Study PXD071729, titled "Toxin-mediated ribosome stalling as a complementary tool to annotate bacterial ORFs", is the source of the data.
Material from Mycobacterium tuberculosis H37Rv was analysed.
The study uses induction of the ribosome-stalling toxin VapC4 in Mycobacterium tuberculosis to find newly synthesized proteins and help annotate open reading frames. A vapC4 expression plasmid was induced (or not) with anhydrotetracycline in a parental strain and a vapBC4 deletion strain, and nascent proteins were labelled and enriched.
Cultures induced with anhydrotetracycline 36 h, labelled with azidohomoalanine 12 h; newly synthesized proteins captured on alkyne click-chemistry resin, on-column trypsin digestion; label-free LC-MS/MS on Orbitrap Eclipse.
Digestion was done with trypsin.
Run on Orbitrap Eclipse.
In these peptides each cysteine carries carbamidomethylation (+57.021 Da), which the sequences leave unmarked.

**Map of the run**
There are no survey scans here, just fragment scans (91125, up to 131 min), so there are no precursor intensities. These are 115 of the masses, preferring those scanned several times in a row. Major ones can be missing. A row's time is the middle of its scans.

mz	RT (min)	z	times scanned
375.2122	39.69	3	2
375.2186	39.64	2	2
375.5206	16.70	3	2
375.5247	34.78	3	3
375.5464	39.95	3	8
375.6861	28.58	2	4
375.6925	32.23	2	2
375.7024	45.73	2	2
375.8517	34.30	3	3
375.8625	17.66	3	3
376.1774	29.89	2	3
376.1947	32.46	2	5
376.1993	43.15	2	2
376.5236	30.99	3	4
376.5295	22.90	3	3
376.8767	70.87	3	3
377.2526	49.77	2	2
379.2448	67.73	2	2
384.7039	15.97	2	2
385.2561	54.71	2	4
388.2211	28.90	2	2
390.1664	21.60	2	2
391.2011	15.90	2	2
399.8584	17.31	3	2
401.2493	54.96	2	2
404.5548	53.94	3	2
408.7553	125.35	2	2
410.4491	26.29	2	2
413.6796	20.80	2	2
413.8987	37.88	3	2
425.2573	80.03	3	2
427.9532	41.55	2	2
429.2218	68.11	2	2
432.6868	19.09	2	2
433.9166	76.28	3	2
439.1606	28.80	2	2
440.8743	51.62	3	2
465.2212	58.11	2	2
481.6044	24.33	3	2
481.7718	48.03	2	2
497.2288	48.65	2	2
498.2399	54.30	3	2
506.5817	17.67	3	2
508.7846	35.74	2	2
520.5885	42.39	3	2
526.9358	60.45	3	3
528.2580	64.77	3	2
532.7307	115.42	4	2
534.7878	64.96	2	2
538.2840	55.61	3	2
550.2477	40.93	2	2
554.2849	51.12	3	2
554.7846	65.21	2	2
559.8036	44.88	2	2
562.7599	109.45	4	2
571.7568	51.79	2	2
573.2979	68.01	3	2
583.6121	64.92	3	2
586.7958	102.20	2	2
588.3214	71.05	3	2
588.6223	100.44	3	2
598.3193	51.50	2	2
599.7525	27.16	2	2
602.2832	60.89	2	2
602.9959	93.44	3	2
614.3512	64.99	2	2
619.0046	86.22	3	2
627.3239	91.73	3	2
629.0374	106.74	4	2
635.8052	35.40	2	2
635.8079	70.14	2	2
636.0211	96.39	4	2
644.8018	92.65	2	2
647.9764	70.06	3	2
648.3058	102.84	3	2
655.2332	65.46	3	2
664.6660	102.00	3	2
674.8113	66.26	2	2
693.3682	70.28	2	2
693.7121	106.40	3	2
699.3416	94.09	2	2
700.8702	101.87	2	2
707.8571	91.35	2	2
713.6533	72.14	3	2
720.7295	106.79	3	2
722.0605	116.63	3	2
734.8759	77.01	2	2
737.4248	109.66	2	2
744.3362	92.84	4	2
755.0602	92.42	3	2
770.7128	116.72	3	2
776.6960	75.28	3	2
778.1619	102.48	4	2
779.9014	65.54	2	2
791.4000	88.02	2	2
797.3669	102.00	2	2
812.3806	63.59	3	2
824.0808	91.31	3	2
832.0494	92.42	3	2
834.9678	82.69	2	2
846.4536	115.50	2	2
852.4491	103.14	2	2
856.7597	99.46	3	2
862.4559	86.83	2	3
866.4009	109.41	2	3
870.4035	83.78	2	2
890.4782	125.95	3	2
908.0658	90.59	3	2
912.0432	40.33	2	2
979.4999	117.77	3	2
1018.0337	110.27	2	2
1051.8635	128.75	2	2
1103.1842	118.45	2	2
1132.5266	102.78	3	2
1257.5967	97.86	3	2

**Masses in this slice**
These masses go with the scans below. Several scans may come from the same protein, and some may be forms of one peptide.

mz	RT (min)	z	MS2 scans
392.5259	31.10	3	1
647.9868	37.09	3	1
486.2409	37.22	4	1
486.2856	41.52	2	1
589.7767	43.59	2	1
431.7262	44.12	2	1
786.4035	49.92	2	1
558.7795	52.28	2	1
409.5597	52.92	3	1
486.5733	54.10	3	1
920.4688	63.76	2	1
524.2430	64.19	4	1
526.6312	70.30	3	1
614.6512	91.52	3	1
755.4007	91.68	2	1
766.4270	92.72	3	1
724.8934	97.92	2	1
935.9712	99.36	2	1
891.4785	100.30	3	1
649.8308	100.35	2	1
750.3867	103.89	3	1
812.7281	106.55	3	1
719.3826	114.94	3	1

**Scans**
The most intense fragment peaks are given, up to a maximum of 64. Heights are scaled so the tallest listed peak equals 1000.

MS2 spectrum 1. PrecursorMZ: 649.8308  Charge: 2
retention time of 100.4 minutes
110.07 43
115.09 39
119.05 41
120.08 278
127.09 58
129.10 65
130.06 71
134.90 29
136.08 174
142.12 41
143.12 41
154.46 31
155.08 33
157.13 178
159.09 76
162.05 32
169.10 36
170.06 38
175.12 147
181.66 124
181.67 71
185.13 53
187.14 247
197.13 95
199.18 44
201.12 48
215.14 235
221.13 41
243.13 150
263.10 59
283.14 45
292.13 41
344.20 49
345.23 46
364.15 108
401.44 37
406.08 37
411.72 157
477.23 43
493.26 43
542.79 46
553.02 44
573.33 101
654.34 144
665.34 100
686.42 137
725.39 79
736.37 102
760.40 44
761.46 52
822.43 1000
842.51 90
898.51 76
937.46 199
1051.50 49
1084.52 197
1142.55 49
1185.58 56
Shortlist:
#1 LTFDPAGFGFAR (prob. 99%)
Protein: Anthranilate phosphoribosyltransferase (trpD, P9WFX5)
Fragment matches: 175.12 (y1) | 654.34 (y6) | 725.39 (y7) | 822.43 (y8) | 411.72 (y8 2+) | 937.46 (y9) | 1084.52 (y10) | 1185.58 (y11) | 215.14 (b2) | 477.23 (b4) | 197.13 (b2-H2O) | 344.20 (b3-H2O) | 187.14 (a2) | 169.10 (int PA) | 263.10 (int FD) | 364.15 (int TFD) | 120.08 (imm(F))

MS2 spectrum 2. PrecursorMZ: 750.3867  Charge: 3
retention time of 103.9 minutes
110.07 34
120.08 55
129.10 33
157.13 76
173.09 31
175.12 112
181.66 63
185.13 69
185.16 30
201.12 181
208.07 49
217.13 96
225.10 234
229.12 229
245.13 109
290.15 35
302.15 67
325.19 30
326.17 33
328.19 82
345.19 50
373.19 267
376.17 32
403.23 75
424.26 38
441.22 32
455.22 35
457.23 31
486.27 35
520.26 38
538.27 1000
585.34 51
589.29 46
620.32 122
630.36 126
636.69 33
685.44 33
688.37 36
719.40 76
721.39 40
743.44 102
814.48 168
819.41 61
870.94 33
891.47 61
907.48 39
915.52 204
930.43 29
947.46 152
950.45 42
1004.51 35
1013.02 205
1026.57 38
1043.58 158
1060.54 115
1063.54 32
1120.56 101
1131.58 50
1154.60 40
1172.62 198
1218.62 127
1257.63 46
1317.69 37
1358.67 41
Shortlist: no peptide assigned
Some peaks fit a peptide that may have been co-isolated: DLVEQTAINLLDR (2+), giving 175.12 (y1) | 229.12 (b2) | 290.15 (y2) | 328.19 (b3) | 403.23 (y3) | 630.36 (y5) | 743.44 (y6) | 814.48 (y7) | 915.52 (y8) | 1043.58 (y9) | 1172.62 (y10)

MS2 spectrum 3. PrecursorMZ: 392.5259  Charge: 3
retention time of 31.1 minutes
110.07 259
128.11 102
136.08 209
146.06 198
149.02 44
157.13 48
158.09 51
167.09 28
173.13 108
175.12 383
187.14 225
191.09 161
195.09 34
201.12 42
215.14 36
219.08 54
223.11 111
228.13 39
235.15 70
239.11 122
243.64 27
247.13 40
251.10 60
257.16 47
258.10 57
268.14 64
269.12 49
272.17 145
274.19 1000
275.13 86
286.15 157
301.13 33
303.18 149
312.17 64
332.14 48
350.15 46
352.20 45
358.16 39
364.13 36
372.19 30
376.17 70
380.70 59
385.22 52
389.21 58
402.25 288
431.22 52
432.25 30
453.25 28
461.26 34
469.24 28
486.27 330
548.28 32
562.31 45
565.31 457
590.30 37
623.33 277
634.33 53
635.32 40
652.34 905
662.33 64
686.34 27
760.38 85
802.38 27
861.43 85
Shortlist: unassigned

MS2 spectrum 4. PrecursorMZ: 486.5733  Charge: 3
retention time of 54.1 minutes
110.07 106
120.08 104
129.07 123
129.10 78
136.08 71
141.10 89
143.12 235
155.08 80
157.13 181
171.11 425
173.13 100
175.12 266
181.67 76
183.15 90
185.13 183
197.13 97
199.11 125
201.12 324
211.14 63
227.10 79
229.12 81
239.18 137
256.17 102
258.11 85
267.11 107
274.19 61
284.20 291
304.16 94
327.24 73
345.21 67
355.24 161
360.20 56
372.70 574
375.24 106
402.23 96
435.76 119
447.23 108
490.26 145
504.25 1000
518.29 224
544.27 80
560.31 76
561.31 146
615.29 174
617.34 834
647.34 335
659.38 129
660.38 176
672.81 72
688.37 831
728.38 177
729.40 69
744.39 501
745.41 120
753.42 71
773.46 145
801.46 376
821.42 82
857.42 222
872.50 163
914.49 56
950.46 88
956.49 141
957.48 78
Shortlist:
#1 LGAEHESMIDTVR (prob. 90%)
Protein: Probable transcriptional regulatory protein (Rv2884, I6X5M3)
Fragment matches: 175.12 (y1) | 274.19 (y2) | 375.24 (y3) | 490.26 (y4) | 821.42 (y7) | 950.46 (y8) | 544.27 (y9 2+) | 672.81 (y12 2+) | 171.11 (b2) | 143.12 (a2) | 110.07 (imm(H))
Probable co-eluting peptide: VALALGSGGAR (2+), giving 284.20 (b3) | 355.24 (b4) | 360.20 (y4) | 447.23 (y5) | 504.25 (y6) | 617.34 (y7) | 688.37 (y8) | 801.46 (y9) | 872.50 (y10)

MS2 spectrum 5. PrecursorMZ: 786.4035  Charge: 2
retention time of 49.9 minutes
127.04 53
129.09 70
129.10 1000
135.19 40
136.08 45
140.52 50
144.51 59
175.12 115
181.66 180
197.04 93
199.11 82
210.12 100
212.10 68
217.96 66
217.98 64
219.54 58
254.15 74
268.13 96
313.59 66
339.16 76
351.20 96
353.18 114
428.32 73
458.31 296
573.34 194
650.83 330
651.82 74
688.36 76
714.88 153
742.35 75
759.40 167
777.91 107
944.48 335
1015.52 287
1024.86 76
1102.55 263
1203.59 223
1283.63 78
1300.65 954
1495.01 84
Shortlist:
#1 (+42.01)-TKPTSAGQADDALVR (prob. 99%)
Protein: Lysine N-acyltransferase MbtK (mbtK, P9WK15)
Fragment matches: 175.12 (y1) | 458.31 (y4) | 573.34 (y5) | 688.36 (y6) | 759.40 (y7) | 944.48 (y9) | 1015.52 (y10) | 1102.55 (y11) | 1203.59 (y12) | 1300.65 (y13) | 650.83 (y13 2+) | 714.88 (y14 2+) | 1283.63 (y13-NH3) | 254.15 (b2-H2O) | 351.20 (b3-H2O) | 199.11 (int PT)

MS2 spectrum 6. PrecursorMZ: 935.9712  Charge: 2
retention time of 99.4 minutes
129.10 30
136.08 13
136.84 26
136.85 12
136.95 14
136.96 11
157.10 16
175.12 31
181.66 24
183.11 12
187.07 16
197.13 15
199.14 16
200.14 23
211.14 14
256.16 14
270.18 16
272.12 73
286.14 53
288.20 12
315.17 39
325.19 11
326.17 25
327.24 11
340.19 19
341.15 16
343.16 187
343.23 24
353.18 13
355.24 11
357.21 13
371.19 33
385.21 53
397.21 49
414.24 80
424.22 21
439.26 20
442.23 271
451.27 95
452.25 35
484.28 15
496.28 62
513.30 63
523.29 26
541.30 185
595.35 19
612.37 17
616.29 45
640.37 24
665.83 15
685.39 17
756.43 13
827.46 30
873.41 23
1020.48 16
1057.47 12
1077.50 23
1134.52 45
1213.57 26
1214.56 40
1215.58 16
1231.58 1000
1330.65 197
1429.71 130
Shortlist:
#1 GVDAVVVPGGFSYGDYLR (prob. 99%)
Protein: Phosphoribosylformylglycinamidine synthase subunit PurQ (purQ, P9WHL5)
Fragment matches: 175.12 (y1) | 288.20 (y2) | 451.27 (y3) | 873.41 (y7) | 1020.48 (y8) | 1077.50 (y9) | 1134.52 (y10) | 1231.58 (y11) | 616.29 (y11 2+) | 1330.65 (y12) | 665.83 (y12 2+) | 1429.71 (y13) | 157.10 (b2) | 272.12 (b3) | 343.16 (b4) | 442.23 (b5) | 541.30 (b6) | 640.37 (b7) | 1213.57 (y11-H2O) | 1214.56 (y11-NH3) | 424.22 (b5-H2O) | 523.29 (b6-H2O) | 129.10 (a2) | 315.17 (a4) | 414.24 (a5) | 513.30 (a6) | 612.37 (a7) | 187.07 (int DA) | 197.13 (int VP) | 199.14 (int VV) | 270.18 (int AVV) | 286.14 (int VDA) | 385.21 (int VDAV) | 136.08 (imm(Y))

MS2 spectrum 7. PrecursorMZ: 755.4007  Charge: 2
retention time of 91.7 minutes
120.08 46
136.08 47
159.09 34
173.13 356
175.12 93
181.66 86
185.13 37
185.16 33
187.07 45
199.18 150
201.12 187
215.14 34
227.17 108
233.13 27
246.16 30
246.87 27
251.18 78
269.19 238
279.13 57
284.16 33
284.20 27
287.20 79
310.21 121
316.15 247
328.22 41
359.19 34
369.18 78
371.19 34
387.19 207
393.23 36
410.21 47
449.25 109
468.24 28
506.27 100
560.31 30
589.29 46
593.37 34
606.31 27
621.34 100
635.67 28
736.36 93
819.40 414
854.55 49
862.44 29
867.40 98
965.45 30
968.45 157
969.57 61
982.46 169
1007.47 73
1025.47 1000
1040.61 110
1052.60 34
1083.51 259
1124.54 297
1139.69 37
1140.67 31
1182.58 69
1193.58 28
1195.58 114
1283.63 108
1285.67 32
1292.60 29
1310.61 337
Shortlist:
#1 LLTVTYPTDSPFR (prob. 99%)
Protein: 8-oxo-(d)GTP phosphatase (mutT1, P9WIY3)
Fragment matches: 175.12 (y1) | 506.27 (y4) | 819.40 (y7) | 410.21 (y7 2+) | 982.46 (y8) | 1083.51 (y9) | 1182.58 (y10) | 1283.63 (y11) | 227.17 (b2) | 328.22 (b3) | 965.45 (y8-NH3) | 310.21 (b3-H2O) | 199.18 (a2) | 120.08 (imm(F)) | 136.08 (imm(Y))
Probable co-eluting peptide: TVDAVGTMDEVFAR (2+), giving 201.12 (b2) | 246.16 (y2) | 316.15 (b3) | 387.19 (b4) | 393.23 (y3) | 621.34 (y5) | 736.36 (y6) | 867.40 (y7) | 968.45 (y8) | 1025.47 (y9) | 1124.54 (y10) | 1195.58 (y11) | 1310.61 (y12)

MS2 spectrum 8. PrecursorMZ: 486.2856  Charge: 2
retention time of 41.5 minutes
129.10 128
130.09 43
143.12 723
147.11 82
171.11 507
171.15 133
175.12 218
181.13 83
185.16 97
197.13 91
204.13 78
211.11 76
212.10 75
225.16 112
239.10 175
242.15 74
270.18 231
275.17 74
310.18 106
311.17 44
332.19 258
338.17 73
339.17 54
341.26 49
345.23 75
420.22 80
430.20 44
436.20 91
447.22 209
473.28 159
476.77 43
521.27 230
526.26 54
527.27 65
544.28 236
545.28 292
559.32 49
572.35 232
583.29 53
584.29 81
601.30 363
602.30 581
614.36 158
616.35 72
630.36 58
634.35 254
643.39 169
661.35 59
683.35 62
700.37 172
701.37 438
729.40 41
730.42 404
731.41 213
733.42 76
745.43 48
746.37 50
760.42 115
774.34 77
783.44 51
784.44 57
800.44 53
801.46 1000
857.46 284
Shortlist:
#1 AVASAVQAVR (prob. 99%)
Protein: Conserved ATPase (Rv0435c, P96281)
Fragment matches: 175.12 (y1) | 345.23 (y3) | 473.28 (y4) | 572.35 (y5) | 643.39 (y6) | 730.42 (y7) | 801.46 (y8) | 171.11 (b2) | 242.15 (b3) | 783.44 (y8-H2O) | 784.44 (y8-NH3) | 311.17 (b4-H2O) | 143.12 (a2)

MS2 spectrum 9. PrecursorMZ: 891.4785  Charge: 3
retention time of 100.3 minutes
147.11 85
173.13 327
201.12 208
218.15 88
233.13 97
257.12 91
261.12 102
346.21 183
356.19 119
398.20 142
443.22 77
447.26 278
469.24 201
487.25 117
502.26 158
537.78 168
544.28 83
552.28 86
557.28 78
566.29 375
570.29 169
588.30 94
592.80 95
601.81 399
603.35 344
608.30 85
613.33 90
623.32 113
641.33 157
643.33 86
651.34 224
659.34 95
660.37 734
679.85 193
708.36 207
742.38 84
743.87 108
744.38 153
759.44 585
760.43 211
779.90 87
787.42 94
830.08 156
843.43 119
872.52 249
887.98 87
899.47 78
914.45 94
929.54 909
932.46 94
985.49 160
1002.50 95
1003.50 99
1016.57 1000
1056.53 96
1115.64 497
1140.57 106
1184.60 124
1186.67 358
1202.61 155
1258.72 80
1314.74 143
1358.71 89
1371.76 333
Shortlist:
#1 TVSGAATATTAAAGAVGGAAVSGIVGGVTGAAK (prob. 99%)
Protein: Possible transmembrane protein (Rv0426c, P96272)
Fragment matches: 147.11 (y1) | 218.15 (y2) | 346.21 (y4) | 447.26 (y5) | 603.35 (y7) | 660.37 (y8) | 759.44 (y9) | 872.52 (y10) | 929.54 (y11) | 1016.57 (y12) | 1115.64 (y13) | 1186.67 (y14) | 1314.74 (y16) | 1371.76 (y17) | 201.12 (b2) | 487.25 (b6) | 588.30 (b7) | 659.34 (b8) | 932.46 (b11) | 1003.50 (b12) | 1202.61 (b15) | 398.20 (b5-H2O) | 469.24 (b6-H2O) | 570.29 (b7-H2O) | 641.33 (b8-H2O) | 742.38 (b9-H2O) | 843.43 (b10-H2O) | 985.49 (b12-H2O) | 1056.53 (b13-H2O) | 1184.60 (b15-H2O) | 173.13 (a2) | 257.12 (int GGAA)

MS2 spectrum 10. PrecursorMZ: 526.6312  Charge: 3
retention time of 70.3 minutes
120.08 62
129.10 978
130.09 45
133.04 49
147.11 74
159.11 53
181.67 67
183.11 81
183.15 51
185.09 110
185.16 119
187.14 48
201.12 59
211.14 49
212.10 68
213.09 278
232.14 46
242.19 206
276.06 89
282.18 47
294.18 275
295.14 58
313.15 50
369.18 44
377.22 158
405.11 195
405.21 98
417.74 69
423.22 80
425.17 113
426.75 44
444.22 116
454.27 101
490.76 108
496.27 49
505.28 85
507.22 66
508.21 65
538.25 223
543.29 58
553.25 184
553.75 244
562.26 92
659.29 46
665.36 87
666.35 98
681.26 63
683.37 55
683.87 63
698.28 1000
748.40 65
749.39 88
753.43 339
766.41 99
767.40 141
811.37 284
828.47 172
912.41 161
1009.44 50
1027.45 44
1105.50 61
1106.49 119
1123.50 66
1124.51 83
Shortlist:
#1 LVTADHIGGALAANVR (prob. 60%)
Protein: 8-oxo-(d)GTP phosphatase (mutT1, P9WIY3), if the peptide is right
Fragment matches: 828.47 (y9) | 683.37 (y14 2+) | 185.16 (a2) | 683.87 (y14 2+ 13C)

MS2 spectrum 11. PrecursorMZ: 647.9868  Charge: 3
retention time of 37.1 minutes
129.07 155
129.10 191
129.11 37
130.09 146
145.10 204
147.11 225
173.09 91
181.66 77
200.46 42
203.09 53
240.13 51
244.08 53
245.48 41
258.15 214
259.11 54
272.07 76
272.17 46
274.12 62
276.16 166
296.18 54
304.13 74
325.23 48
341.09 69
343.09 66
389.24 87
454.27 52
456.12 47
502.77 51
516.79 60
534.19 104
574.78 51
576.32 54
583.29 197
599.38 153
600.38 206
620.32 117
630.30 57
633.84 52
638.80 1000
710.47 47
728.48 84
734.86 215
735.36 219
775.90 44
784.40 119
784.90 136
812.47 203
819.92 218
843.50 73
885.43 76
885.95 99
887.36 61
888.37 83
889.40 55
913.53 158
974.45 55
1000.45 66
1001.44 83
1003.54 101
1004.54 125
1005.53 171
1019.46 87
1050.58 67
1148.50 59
Shortlist:
#1 TAMAVSDDTHTGGAVQKPR (prob. 99%)
Protein: Probable conserved membrane protein (Rv0227c, P96409)
Fragment matches: 272.17 (y2) | 812.47 (y8) | 913.53 (y9) | 1050.58 (y10) | 576.32 (y11 2+) | 633.84 (y12 2+) | 734.86 (y14 2+) | 784.40 (y15 2+) | 819.92 (y16 2+) | 885.43 (y17 2+) | 173.09 (b2) | 304.13 (b3) | 516.79 (y10-H2O 2+) | 775.90 (y15-NH3 2+) | 145.10 (a2) | 240.13 (int AVS-H2O) | 258.15 (int AVS) | 274.12 (int AMA) | 735.36 (y14 2+ 13C) | 784.90 (y15 2+ 13C)

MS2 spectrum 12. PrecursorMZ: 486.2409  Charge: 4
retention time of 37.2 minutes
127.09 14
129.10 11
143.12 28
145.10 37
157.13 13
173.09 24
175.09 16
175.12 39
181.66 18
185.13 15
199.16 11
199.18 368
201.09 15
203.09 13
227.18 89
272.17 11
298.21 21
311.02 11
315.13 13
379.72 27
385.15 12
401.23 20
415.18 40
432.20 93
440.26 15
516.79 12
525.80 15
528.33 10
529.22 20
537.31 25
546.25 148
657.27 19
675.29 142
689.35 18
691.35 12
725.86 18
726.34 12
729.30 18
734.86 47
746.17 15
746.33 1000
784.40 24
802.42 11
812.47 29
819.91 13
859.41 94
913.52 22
Same neutral mass as scan 11, at another charge and at about the same time. Recurring here: scan 11's b2, y2, y8, y9, y14 2+, y15 2+ and y16 2+.
Shortlist:
#1 TAMAVSDDTHTGGAVQKPR (prob. 90%)
Protein: Probable conserved membrane protein (Rv0227c, P96409)
Fragment matches: 175.12 (y1) | 272.17 (y2) | 528.33 (y4) | 812.47 (y8) | 913.52 (y9) | 525.80 (y10 2+) | 691.35 (y13 2+) | 734.86 (y14 2+) | 784.40 (y15 2+) | 819.91 (y16 2+) | 173.09 (b2) | 516.79 (y10-H2O 2+) | 725.86 (y14-H2O 2+) | 145.10 (a2)

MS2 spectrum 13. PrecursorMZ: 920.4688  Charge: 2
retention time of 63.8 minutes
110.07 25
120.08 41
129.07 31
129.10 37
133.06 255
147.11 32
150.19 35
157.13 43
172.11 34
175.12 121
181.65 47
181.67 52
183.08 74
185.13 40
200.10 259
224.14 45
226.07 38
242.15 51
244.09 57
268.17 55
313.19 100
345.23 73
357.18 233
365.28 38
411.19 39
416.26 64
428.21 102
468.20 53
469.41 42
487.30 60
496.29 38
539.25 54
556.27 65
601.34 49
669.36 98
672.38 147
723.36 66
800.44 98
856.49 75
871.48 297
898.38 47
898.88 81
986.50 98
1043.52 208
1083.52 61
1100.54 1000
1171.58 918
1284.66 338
Shortlist:
#1 AQLDQLAGGDAQANAAAVR (prob. 99%)
Protein: Anthranilate phosphoribosyltransferase (trpD, P9WFX5)
Fragment matches: 175.12 (y1) | 345.23 (y3) | 416.26 (y4) | 487.30 (y5) | 601.34 (y6) | 672.38 (y7) | 800.44 (y8) | 871.48 (y9) | 986.50 (y10) | 1043.52 (y11) | 1100.54 (y12) | 1171.58 (y13) | 1284.66 (y14) | 200.10 (b2) | 313.19 (b3) | 428.21 (b4) | 556.27 (b5) | 669.36 (b6) | 1083.52 (y12-NH3) | 183.08 (b2-NH3) | 411.19 (b4-NH3) | 539.25 (b5-NH3) | 723.36 (b7-NH3) | 172.11 (a2) | 129.07 (int AG) | 157.13 (int LA-CO) | 185.13 (int LA) | 242.15 (int QL) | 244.09 (int DQ) | 357.18 (int QLD)

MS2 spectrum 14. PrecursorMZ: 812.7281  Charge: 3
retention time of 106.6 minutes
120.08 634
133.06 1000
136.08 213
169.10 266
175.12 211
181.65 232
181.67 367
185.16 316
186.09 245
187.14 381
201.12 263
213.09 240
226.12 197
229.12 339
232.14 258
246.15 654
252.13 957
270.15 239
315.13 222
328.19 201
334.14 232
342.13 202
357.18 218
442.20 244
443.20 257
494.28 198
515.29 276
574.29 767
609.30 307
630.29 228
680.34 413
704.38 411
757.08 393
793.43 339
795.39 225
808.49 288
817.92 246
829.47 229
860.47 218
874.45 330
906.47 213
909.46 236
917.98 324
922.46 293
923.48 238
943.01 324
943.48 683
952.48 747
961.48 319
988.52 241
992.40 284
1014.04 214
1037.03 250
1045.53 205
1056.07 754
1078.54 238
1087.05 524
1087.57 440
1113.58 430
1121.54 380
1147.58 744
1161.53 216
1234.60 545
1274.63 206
Shortlist:
#1 ANEVGVDEFAGLSPQELADYVGR (prob. 99%)
Protein: Mycothiol-dependent maleylpyruvate isomerase metal-binding domain-containing protein (Rv2036, O53480)
Fragment matches: 175.12 (y1) | 232.14 (y2) | 494.28 (y4) | 609.30 (y5) | 680.34 (y6) | 793.43 (y7) | 922.46 (y8) | 1147.58 (y10) | 574.29 (y10 2+) | 1234.60 (y11) | 186.09 (b2) | 315.13 (b3) | 442.20 (int SPQE) | 120.08 (imm(F)) | 136.08 (imm(Y))

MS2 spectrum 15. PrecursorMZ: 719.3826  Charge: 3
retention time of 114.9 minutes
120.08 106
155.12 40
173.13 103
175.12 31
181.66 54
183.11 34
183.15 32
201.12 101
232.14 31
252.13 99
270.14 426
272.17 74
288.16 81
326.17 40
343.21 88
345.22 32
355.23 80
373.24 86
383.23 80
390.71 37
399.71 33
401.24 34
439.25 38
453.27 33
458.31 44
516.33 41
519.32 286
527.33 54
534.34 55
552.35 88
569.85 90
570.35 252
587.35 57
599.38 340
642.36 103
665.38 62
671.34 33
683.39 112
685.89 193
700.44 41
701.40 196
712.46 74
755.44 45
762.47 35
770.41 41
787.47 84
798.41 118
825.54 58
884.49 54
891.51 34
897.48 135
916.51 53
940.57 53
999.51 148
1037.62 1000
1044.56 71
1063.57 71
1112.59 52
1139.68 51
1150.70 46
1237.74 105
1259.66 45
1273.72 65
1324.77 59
Shortlist:
#1 ARDSAPSLVFLDELDALAPR (prob. 99%)
Protein: Conserved ATPase (Rv0435c, P96281)
Fragment matches: 175.12 (y1) | 272.17 (y2) | 343.21 (y3) | 527.33 (y5) | 642.36 (y6) | 755.44 (y7) | 884.49 (y8) | 999.51 (y9) | 1112.59 (y10) | 1259.66 (y11) | 798.41 (b8) | 399.71 (b8 2+) | 897.48 (b9) | 1044.56 (b10) | 390.71 (b8-H2O 2+) | 770.41 (a8) | 120.08 (imm(F))
Probable co-eluting peptide: ISSLPDLLPLLEK (2+), giving 201.12 (b2) | 288.16 (b3) | 401.24 (b4) | 599.38 (y5) | 712.46 (y6) | 825.54 (y7) | 940.57 (y8) | 1037.62 (y9) | 1237.74 (y11) | 1324.77 (y12)

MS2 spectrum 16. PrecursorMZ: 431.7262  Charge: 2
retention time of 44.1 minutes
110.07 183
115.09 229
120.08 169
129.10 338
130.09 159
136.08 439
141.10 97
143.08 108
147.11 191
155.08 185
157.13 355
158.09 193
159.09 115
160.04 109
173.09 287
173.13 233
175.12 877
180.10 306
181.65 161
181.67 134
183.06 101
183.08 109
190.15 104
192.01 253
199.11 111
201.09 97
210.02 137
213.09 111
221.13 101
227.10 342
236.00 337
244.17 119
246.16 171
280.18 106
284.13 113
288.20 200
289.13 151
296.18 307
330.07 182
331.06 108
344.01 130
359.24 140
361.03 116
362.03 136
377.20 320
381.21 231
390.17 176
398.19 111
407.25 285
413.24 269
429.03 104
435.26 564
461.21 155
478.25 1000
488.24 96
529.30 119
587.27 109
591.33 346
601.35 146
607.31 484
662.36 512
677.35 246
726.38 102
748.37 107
Shortlist:
#1 EAALTAMR (prob. 99%)
Protein: Conserved ATPase (Rv0435c, P96281)
Fragment matches: 175.12 (y1) | 377.20 (y3) | 478.25 (y4) | 591.33 (y5) | 662.36 (y6) | 201.09 (b2) | 158.09 (y1-NH3) | 289.13 (y2-NH3) | 183.08 (b2-H2O) | 173.09 (a2)

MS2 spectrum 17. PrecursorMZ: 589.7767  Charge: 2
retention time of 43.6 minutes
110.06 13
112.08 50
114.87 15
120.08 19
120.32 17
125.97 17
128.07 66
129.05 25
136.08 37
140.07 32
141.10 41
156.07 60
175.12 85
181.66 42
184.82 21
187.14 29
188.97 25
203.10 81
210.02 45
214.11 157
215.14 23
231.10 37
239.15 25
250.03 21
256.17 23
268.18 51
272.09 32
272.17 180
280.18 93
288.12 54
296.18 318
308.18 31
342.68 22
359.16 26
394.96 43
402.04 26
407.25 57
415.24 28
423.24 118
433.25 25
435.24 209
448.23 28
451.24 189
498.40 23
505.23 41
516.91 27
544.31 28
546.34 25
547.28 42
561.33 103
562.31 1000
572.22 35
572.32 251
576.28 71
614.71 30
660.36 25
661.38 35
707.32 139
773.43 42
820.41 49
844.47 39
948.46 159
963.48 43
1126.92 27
Shortlist:
#1 TEGALMAASGDR (prob. 99%)
Protein: Probable conserved membrane protein (Rv0227c, P96409)
Fragment matches: 175.12 (y1) | 505.23 (y5) | 576.28 (y6) | 707.32 (y7) | 820.41 (y8) | 948.46 (y10) | 231.10 (b2) | 288.12 (b3) | 359.16 (b4) | 203.10 (a2)

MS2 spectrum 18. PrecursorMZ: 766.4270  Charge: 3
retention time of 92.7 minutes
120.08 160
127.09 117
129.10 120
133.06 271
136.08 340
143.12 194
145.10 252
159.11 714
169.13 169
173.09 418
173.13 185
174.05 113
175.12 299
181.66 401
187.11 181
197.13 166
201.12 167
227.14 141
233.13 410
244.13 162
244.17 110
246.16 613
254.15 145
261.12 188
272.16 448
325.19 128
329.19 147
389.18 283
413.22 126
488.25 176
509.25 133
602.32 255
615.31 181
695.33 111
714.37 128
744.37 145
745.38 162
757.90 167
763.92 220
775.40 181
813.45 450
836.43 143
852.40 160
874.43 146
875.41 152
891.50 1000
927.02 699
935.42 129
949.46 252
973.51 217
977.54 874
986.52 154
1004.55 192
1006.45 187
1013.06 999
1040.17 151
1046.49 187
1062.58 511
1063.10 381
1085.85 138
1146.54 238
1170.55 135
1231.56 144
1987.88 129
Shortlist:
#1 TAVATAGVVLIATSARPDQLDAR selected as M+1 (prob. 99%)
Protein: Conserved ATPase (Rv0435c, P96281)
Fragment matches: 175.12 (y1) | 246.16 (y2) | 602.32 (y5) | 615.31 (y11 2+) | 763.92 (y14 2+) | 813.45 (y15 2+) | 891.50 (y17 2+) | 927.02 (y18 2+) | 977.54 (y19 2+) | 1013.06 (y20 2+) | 173.09 (b2) | 272.16 (b3) | 1004.55 (y20-NH3 2+) | 254.15 (b3-H2O) | 325.19 (b4-H2O) | 145.10 (a2) | 244.17 (a3) | 244.13 (int ATA)

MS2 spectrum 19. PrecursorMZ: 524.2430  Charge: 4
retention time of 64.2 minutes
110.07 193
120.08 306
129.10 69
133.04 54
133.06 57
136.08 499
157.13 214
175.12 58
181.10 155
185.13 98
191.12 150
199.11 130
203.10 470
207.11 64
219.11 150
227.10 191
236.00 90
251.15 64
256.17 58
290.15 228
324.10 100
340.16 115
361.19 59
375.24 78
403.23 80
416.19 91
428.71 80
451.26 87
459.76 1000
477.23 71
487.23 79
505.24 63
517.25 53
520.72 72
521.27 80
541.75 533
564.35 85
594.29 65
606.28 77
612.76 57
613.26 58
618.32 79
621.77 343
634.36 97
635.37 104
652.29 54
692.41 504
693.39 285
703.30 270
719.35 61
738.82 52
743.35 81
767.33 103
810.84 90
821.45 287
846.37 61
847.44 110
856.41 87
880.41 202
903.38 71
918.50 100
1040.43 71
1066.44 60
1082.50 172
Shortlist:
#1 FAAIASGAYCPEHLEHHPS (prob. 99%)
Protein: Conserved protein (Rv1810, O07222)
Fragment matches: 203.10 (y2) | 340.16 (y3) | 719.35 (y6) | 856.41 (y7) | 428.71 (y7 2+) | 1082.50 (y9) | 541.75 (y9 2+) | 621.77 (y10 2+) | 703.30 (y11 2+) | 738.82 (y12 2+) | 767.33 (y13 2+) | 810.84 (y14 2+) | 846.37 (y15 2+) | 219.11 (b2) | 290.15 (b3) | 403.23 (b4) | 618.32 (b7) | 612.76 (y10-H2O 2+) | 191.12 (a2) | 375.24 (a4) | 157.13 (int AI-CO) | 185.13 (int AI) | 199.11 (int PE-CO) | 227.10 (int PE) | 251.15 (int HL) | 256.17 (int AAI) | 324.10 (int YC) | 517.25 (int HLEH) | 743.35 (int PEHLEH) | 110.07 (imm(H)) | 120.08 (imm(F)) | 133.04 (imm(C(cam))) | 136.08 (imm(Y))
Probable co-eluting peptide: GAPEGALYLR (2+), giving 175.12 (y1) | 564.35 (y4) | 692.41 (y6) | 821.45 (y7) | 918.50 (y8)

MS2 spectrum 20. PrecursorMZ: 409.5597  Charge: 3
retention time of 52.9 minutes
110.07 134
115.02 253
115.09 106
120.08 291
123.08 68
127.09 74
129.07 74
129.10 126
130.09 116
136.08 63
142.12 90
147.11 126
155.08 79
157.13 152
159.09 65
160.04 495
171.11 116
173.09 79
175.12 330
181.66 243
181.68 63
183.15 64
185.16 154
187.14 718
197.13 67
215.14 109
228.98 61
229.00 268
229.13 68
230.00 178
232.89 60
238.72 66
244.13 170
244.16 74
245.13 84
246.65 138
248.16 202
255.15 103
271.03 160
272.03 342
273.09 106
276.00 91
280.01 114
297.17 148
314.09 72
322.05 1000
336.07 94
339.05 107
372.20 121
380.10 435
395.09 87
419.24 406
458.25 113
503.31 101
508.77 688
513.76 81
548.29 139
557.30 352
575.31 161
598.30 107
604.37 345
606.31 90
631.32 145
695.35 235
Shortlist:
#1 LPTQRPDFPR (prob. 99%)
Protein: Probable conserved membrane protein (Rv0227c, P96409)
Fragment matches: 175.12 (y1) | 419.24 (y3) | 631.32 (y5) | 458.25 (y7 2+) | 508.77 (y8 2+) | 557.30 (y9 2+) | 255.15 (y2-NH3) | 548.29 (y9-H2O 2+) | 183.15 (a2) | 695.35 (int PTQRPD) | 120.08 (imm(F))

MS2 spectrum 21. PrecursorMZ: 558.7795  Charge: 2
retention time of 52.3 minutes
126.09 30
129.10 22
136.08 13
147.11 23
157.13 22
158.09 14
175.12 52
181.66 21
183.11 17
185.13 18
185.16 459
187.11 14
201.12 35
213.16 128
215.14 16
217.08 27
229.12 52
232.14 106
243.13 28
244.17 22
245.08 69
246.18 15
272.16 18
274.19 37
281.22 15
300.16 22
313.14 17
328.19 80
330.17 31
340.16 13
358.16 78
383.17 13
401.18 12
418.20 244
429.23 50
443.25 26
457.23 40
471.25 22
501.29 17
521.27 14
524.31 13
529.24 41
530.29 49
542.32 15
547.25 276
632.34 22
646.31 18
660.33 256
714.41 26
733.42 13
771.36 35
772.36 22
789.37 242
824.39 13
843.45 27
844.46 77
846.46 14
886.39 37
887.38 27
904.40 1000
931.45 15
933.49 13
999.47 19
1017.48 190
Shortlist:
#1 VLDELEGEGR (prob. 99%)
Protein: Phosphoribosylformylglycinamidine synthase subunit PurQ (purQ, P9WHL5)
Fragment matches: 175.12 (y1) | 232.14 (y2) | 418.20 (y4) | 547.25 (y5) | 660.33 (y6) | 789.37 (y7) | 904.40 (y8) | 1017.48 (y9) | 213.16 (b2) | 328.19 (b3) | 457.23 (b4) | 158.09 (y1-NH3) | 401.18 (y4-NH3) | 529.24 (y5-H2O) | 771.36 (y7-H2O) | 772.36 (y7-NH3) | 886.39 (y8-H2O) | 887.38 (y8-NH3) | 999.47 (y9-H2O) | 185.16 (a2) | 429.23 (a4) | 201.12 (int LD-CO) | 215.14 (int EL-CO) | 217.08 (int DE-CO) | 229.12 (int LD) | 243.13 (int EL) | 245.08 (int DE) | 300.16 (int LEG) | 358.16 (int LDE) | 471.25 (int LDEL)

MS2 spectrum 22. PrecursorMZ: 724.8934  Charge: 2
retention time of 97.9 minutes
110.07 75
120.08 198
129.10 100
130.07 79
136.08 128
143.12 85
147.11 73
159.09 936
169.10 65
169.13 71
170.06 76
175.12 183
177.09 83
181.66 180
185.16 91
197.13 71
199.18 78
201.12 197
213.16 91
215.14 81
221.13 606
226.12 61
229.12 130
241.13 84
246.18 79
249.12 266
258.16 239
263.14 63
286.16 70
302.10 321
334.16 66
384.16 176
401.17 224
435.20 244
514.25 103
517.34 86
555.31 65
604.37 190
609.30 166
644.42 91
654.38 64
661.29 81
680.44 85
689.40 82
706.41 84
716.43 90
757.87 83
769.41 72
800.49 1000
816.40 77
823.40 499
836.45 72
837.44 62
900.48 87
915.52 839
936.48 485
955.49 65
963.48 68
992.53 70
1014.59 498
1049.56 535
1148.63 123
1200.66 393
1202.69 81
Shortlist:
#1 TFWVDPVSGTIVK (prob. 99%)
Protein: Probable conserved membrane protein (Rv0227c, P96409)
Fragment matches: 147.11 (y1) | 246.18 (y2) | 517.34 (y5) | 604.37 (y6) | 800.49 (y8) | 915.52 (y9) | 1014.59 (y10) | 1200.66 (y11) | 249.12 (b2) | 435.20 (b3) | 129.10 (y1-H2O) | 221.13 (a2) | 169.13 (int PV-CO) | 185.16 (int IV-CO) | 197.13 (int PV) | 213.16 (int IV) | 215.14 (int TI) | 258.16 (int WV-CO) | 286.16 (int WV) | 334.16 (int FW) | 555.31 (int PVSGTI) | 120.08 (imm(F)) | 159.09 (imm(W))
Probable co-eluting peptide: DGEVLIVDEFTGR (2+), giving 175.12 (y1) | 302.10 (b3) | 514.25 (b5) | 609.30 (y5) | 823.40 (y7) | 936.48 (y8) | 1049.56 (y9) | 1148.63 (y10)

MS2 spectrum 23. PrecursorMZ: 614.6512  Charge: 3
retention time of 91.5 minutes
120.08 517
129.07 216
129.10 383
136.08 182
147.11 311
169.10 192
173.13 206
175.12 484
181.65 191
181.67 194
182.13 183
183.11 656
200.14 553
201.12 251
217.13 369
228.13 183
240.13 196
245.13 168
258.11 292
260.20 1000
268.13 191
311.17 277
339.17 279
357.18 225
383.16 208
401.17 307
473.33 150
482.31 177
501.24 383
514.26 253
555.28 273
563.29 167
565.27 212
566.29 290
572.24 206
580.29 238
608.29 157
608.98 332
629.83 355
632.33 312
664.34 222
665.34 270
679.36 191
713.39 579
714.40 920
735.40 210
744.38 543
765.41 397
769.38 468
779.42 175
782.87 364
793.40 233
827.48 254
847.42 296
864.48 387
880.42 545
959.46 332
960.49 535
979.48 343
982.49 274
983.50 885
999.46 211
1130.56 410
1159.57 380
Shortlist:
#1 QVGAEVVSLW(+3.99)HADADLK (prob. 90%)
Protein: Phosphoribosylformylglycinamidine synthase subunit PurQ (purQ, P9WHL5)
Fragment matches: 147.11 (y1) | 260.20 (y2) | 632.33 (y6) | 769.38 (y7) | 959.46 (y8) | 1159.57 (y10) | 580.29 (y10 2+) | 629.83 (y11 2+) | 679.36 (y12 2+) | 228.13 (b2) | 129.10 (y1-H2O) | 268.13 (b3-NH3) | 339.17 (b4-NH3) | 566.29 (b6-H2O) | 782.87 (b15-H2O 2+) | 200.14 (a2) | 608.98 (precursor-NH3 3+) | 258.11 (int GAE) | 357.18 (int VGAE)

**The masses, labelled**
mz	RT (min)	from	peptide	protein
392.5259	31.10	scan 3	unknown	-
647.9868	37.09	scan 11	TAMAVSDDTHTGGAVQKPR	Probable conserved membrane protein (P96409)
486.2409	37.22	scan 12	TAMAVSDDTHTGGAVQKPR	Probable conserved membrane protein (P96409)
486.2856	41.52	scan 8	AVASAVQAVR	Conserved ATPase (P96281)
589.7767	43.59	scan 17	TEGALMAASGDR	Probable conserved membrane protein (P96409)
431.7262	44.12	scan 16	EAALTAMR	Conserved ATPase (P96281)
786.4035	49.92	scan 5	(+42.01)-TKPTSAGQADDALVR	mbtK
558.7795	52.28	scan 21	VLDELEGEGR	purQ
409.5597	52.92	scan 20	LPTQRPDFPR	Probable conserved membrane protein (P96409)
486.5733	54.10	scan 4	LGAEHESMIDTVR	Probable transcriptional regulatory protein (I6X5M3)
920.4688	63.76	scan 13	AQLDQLAGGDAQANAAAVR	trpD
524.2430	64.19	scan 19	FAAIASGAYCPEHLEHHPS	Conserved protein (O07222)
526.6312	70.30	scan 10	LVTADHIGGALAANVR (uncertain)	mutT1, if the peptide is right
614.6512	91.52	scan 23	QVGAEVVSLW(+3.99)HADADLK	purQ
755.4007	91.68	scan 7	LLTVTYPTDSPFR	mutT1
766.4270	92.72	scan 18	TAVATAGVVLIATSARPDQLDAR selected as M+1	Conserved ATPase (P96281)
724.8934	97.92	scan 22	TFWVDPVSGTIVK	Probable conserved membrane protein (P96409)
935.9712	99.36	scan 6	GVDAVVVPGGFSYGDYLR	purQ
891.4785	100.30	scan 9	TVSGAATATTAAAGAVGGAAVSGIVGGVTGAAK	Possible transmembrane protein (P96272)
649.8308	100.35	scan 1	LTFDPAGFGFAR	trpD
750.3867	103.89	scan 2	unknown	-
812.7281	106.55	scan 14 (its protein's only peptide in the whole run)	ANEVGVDEFAGLSPQELADYVGR	Mycothiol-dependent maleylpyruvate isomerase metal-binding domain-containing protein (O53480) (rests on one peptide)
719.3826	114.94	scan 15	ARDSAPSLVFLDELDALAPR	Conserved ATPase (P96281)

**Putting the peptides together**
- Scans 1 and 13: 2 peptides of Anthranilate phosphoribosyltransferase (trpD, P9WFX5). These scans cover residues 272-302 of its 370 residues.
- Scans 6, 21 and 23: 3 peptides of Phosphoribosylformylglycinamidine synthase subunit PurQ (purQ, P9WHL5). These scans cover residues 25-59 and 154-163 of its 224 residues.
- Scans 8, 15, 16 and 18: 4 peptides of Conserved ATPase (Rv0435c, P96281). These scans cover residues 292-301, 333-355, 553-572 and 678-685 of its 728 residues.
- Scans 11, 12, 17, 20 and 22: 4 peptides of Probable conserved membrane protein (Rv0227c, P96409). These scans cover residues 119-137, 255-267, 345-356 and 380-389 of its 421 residues.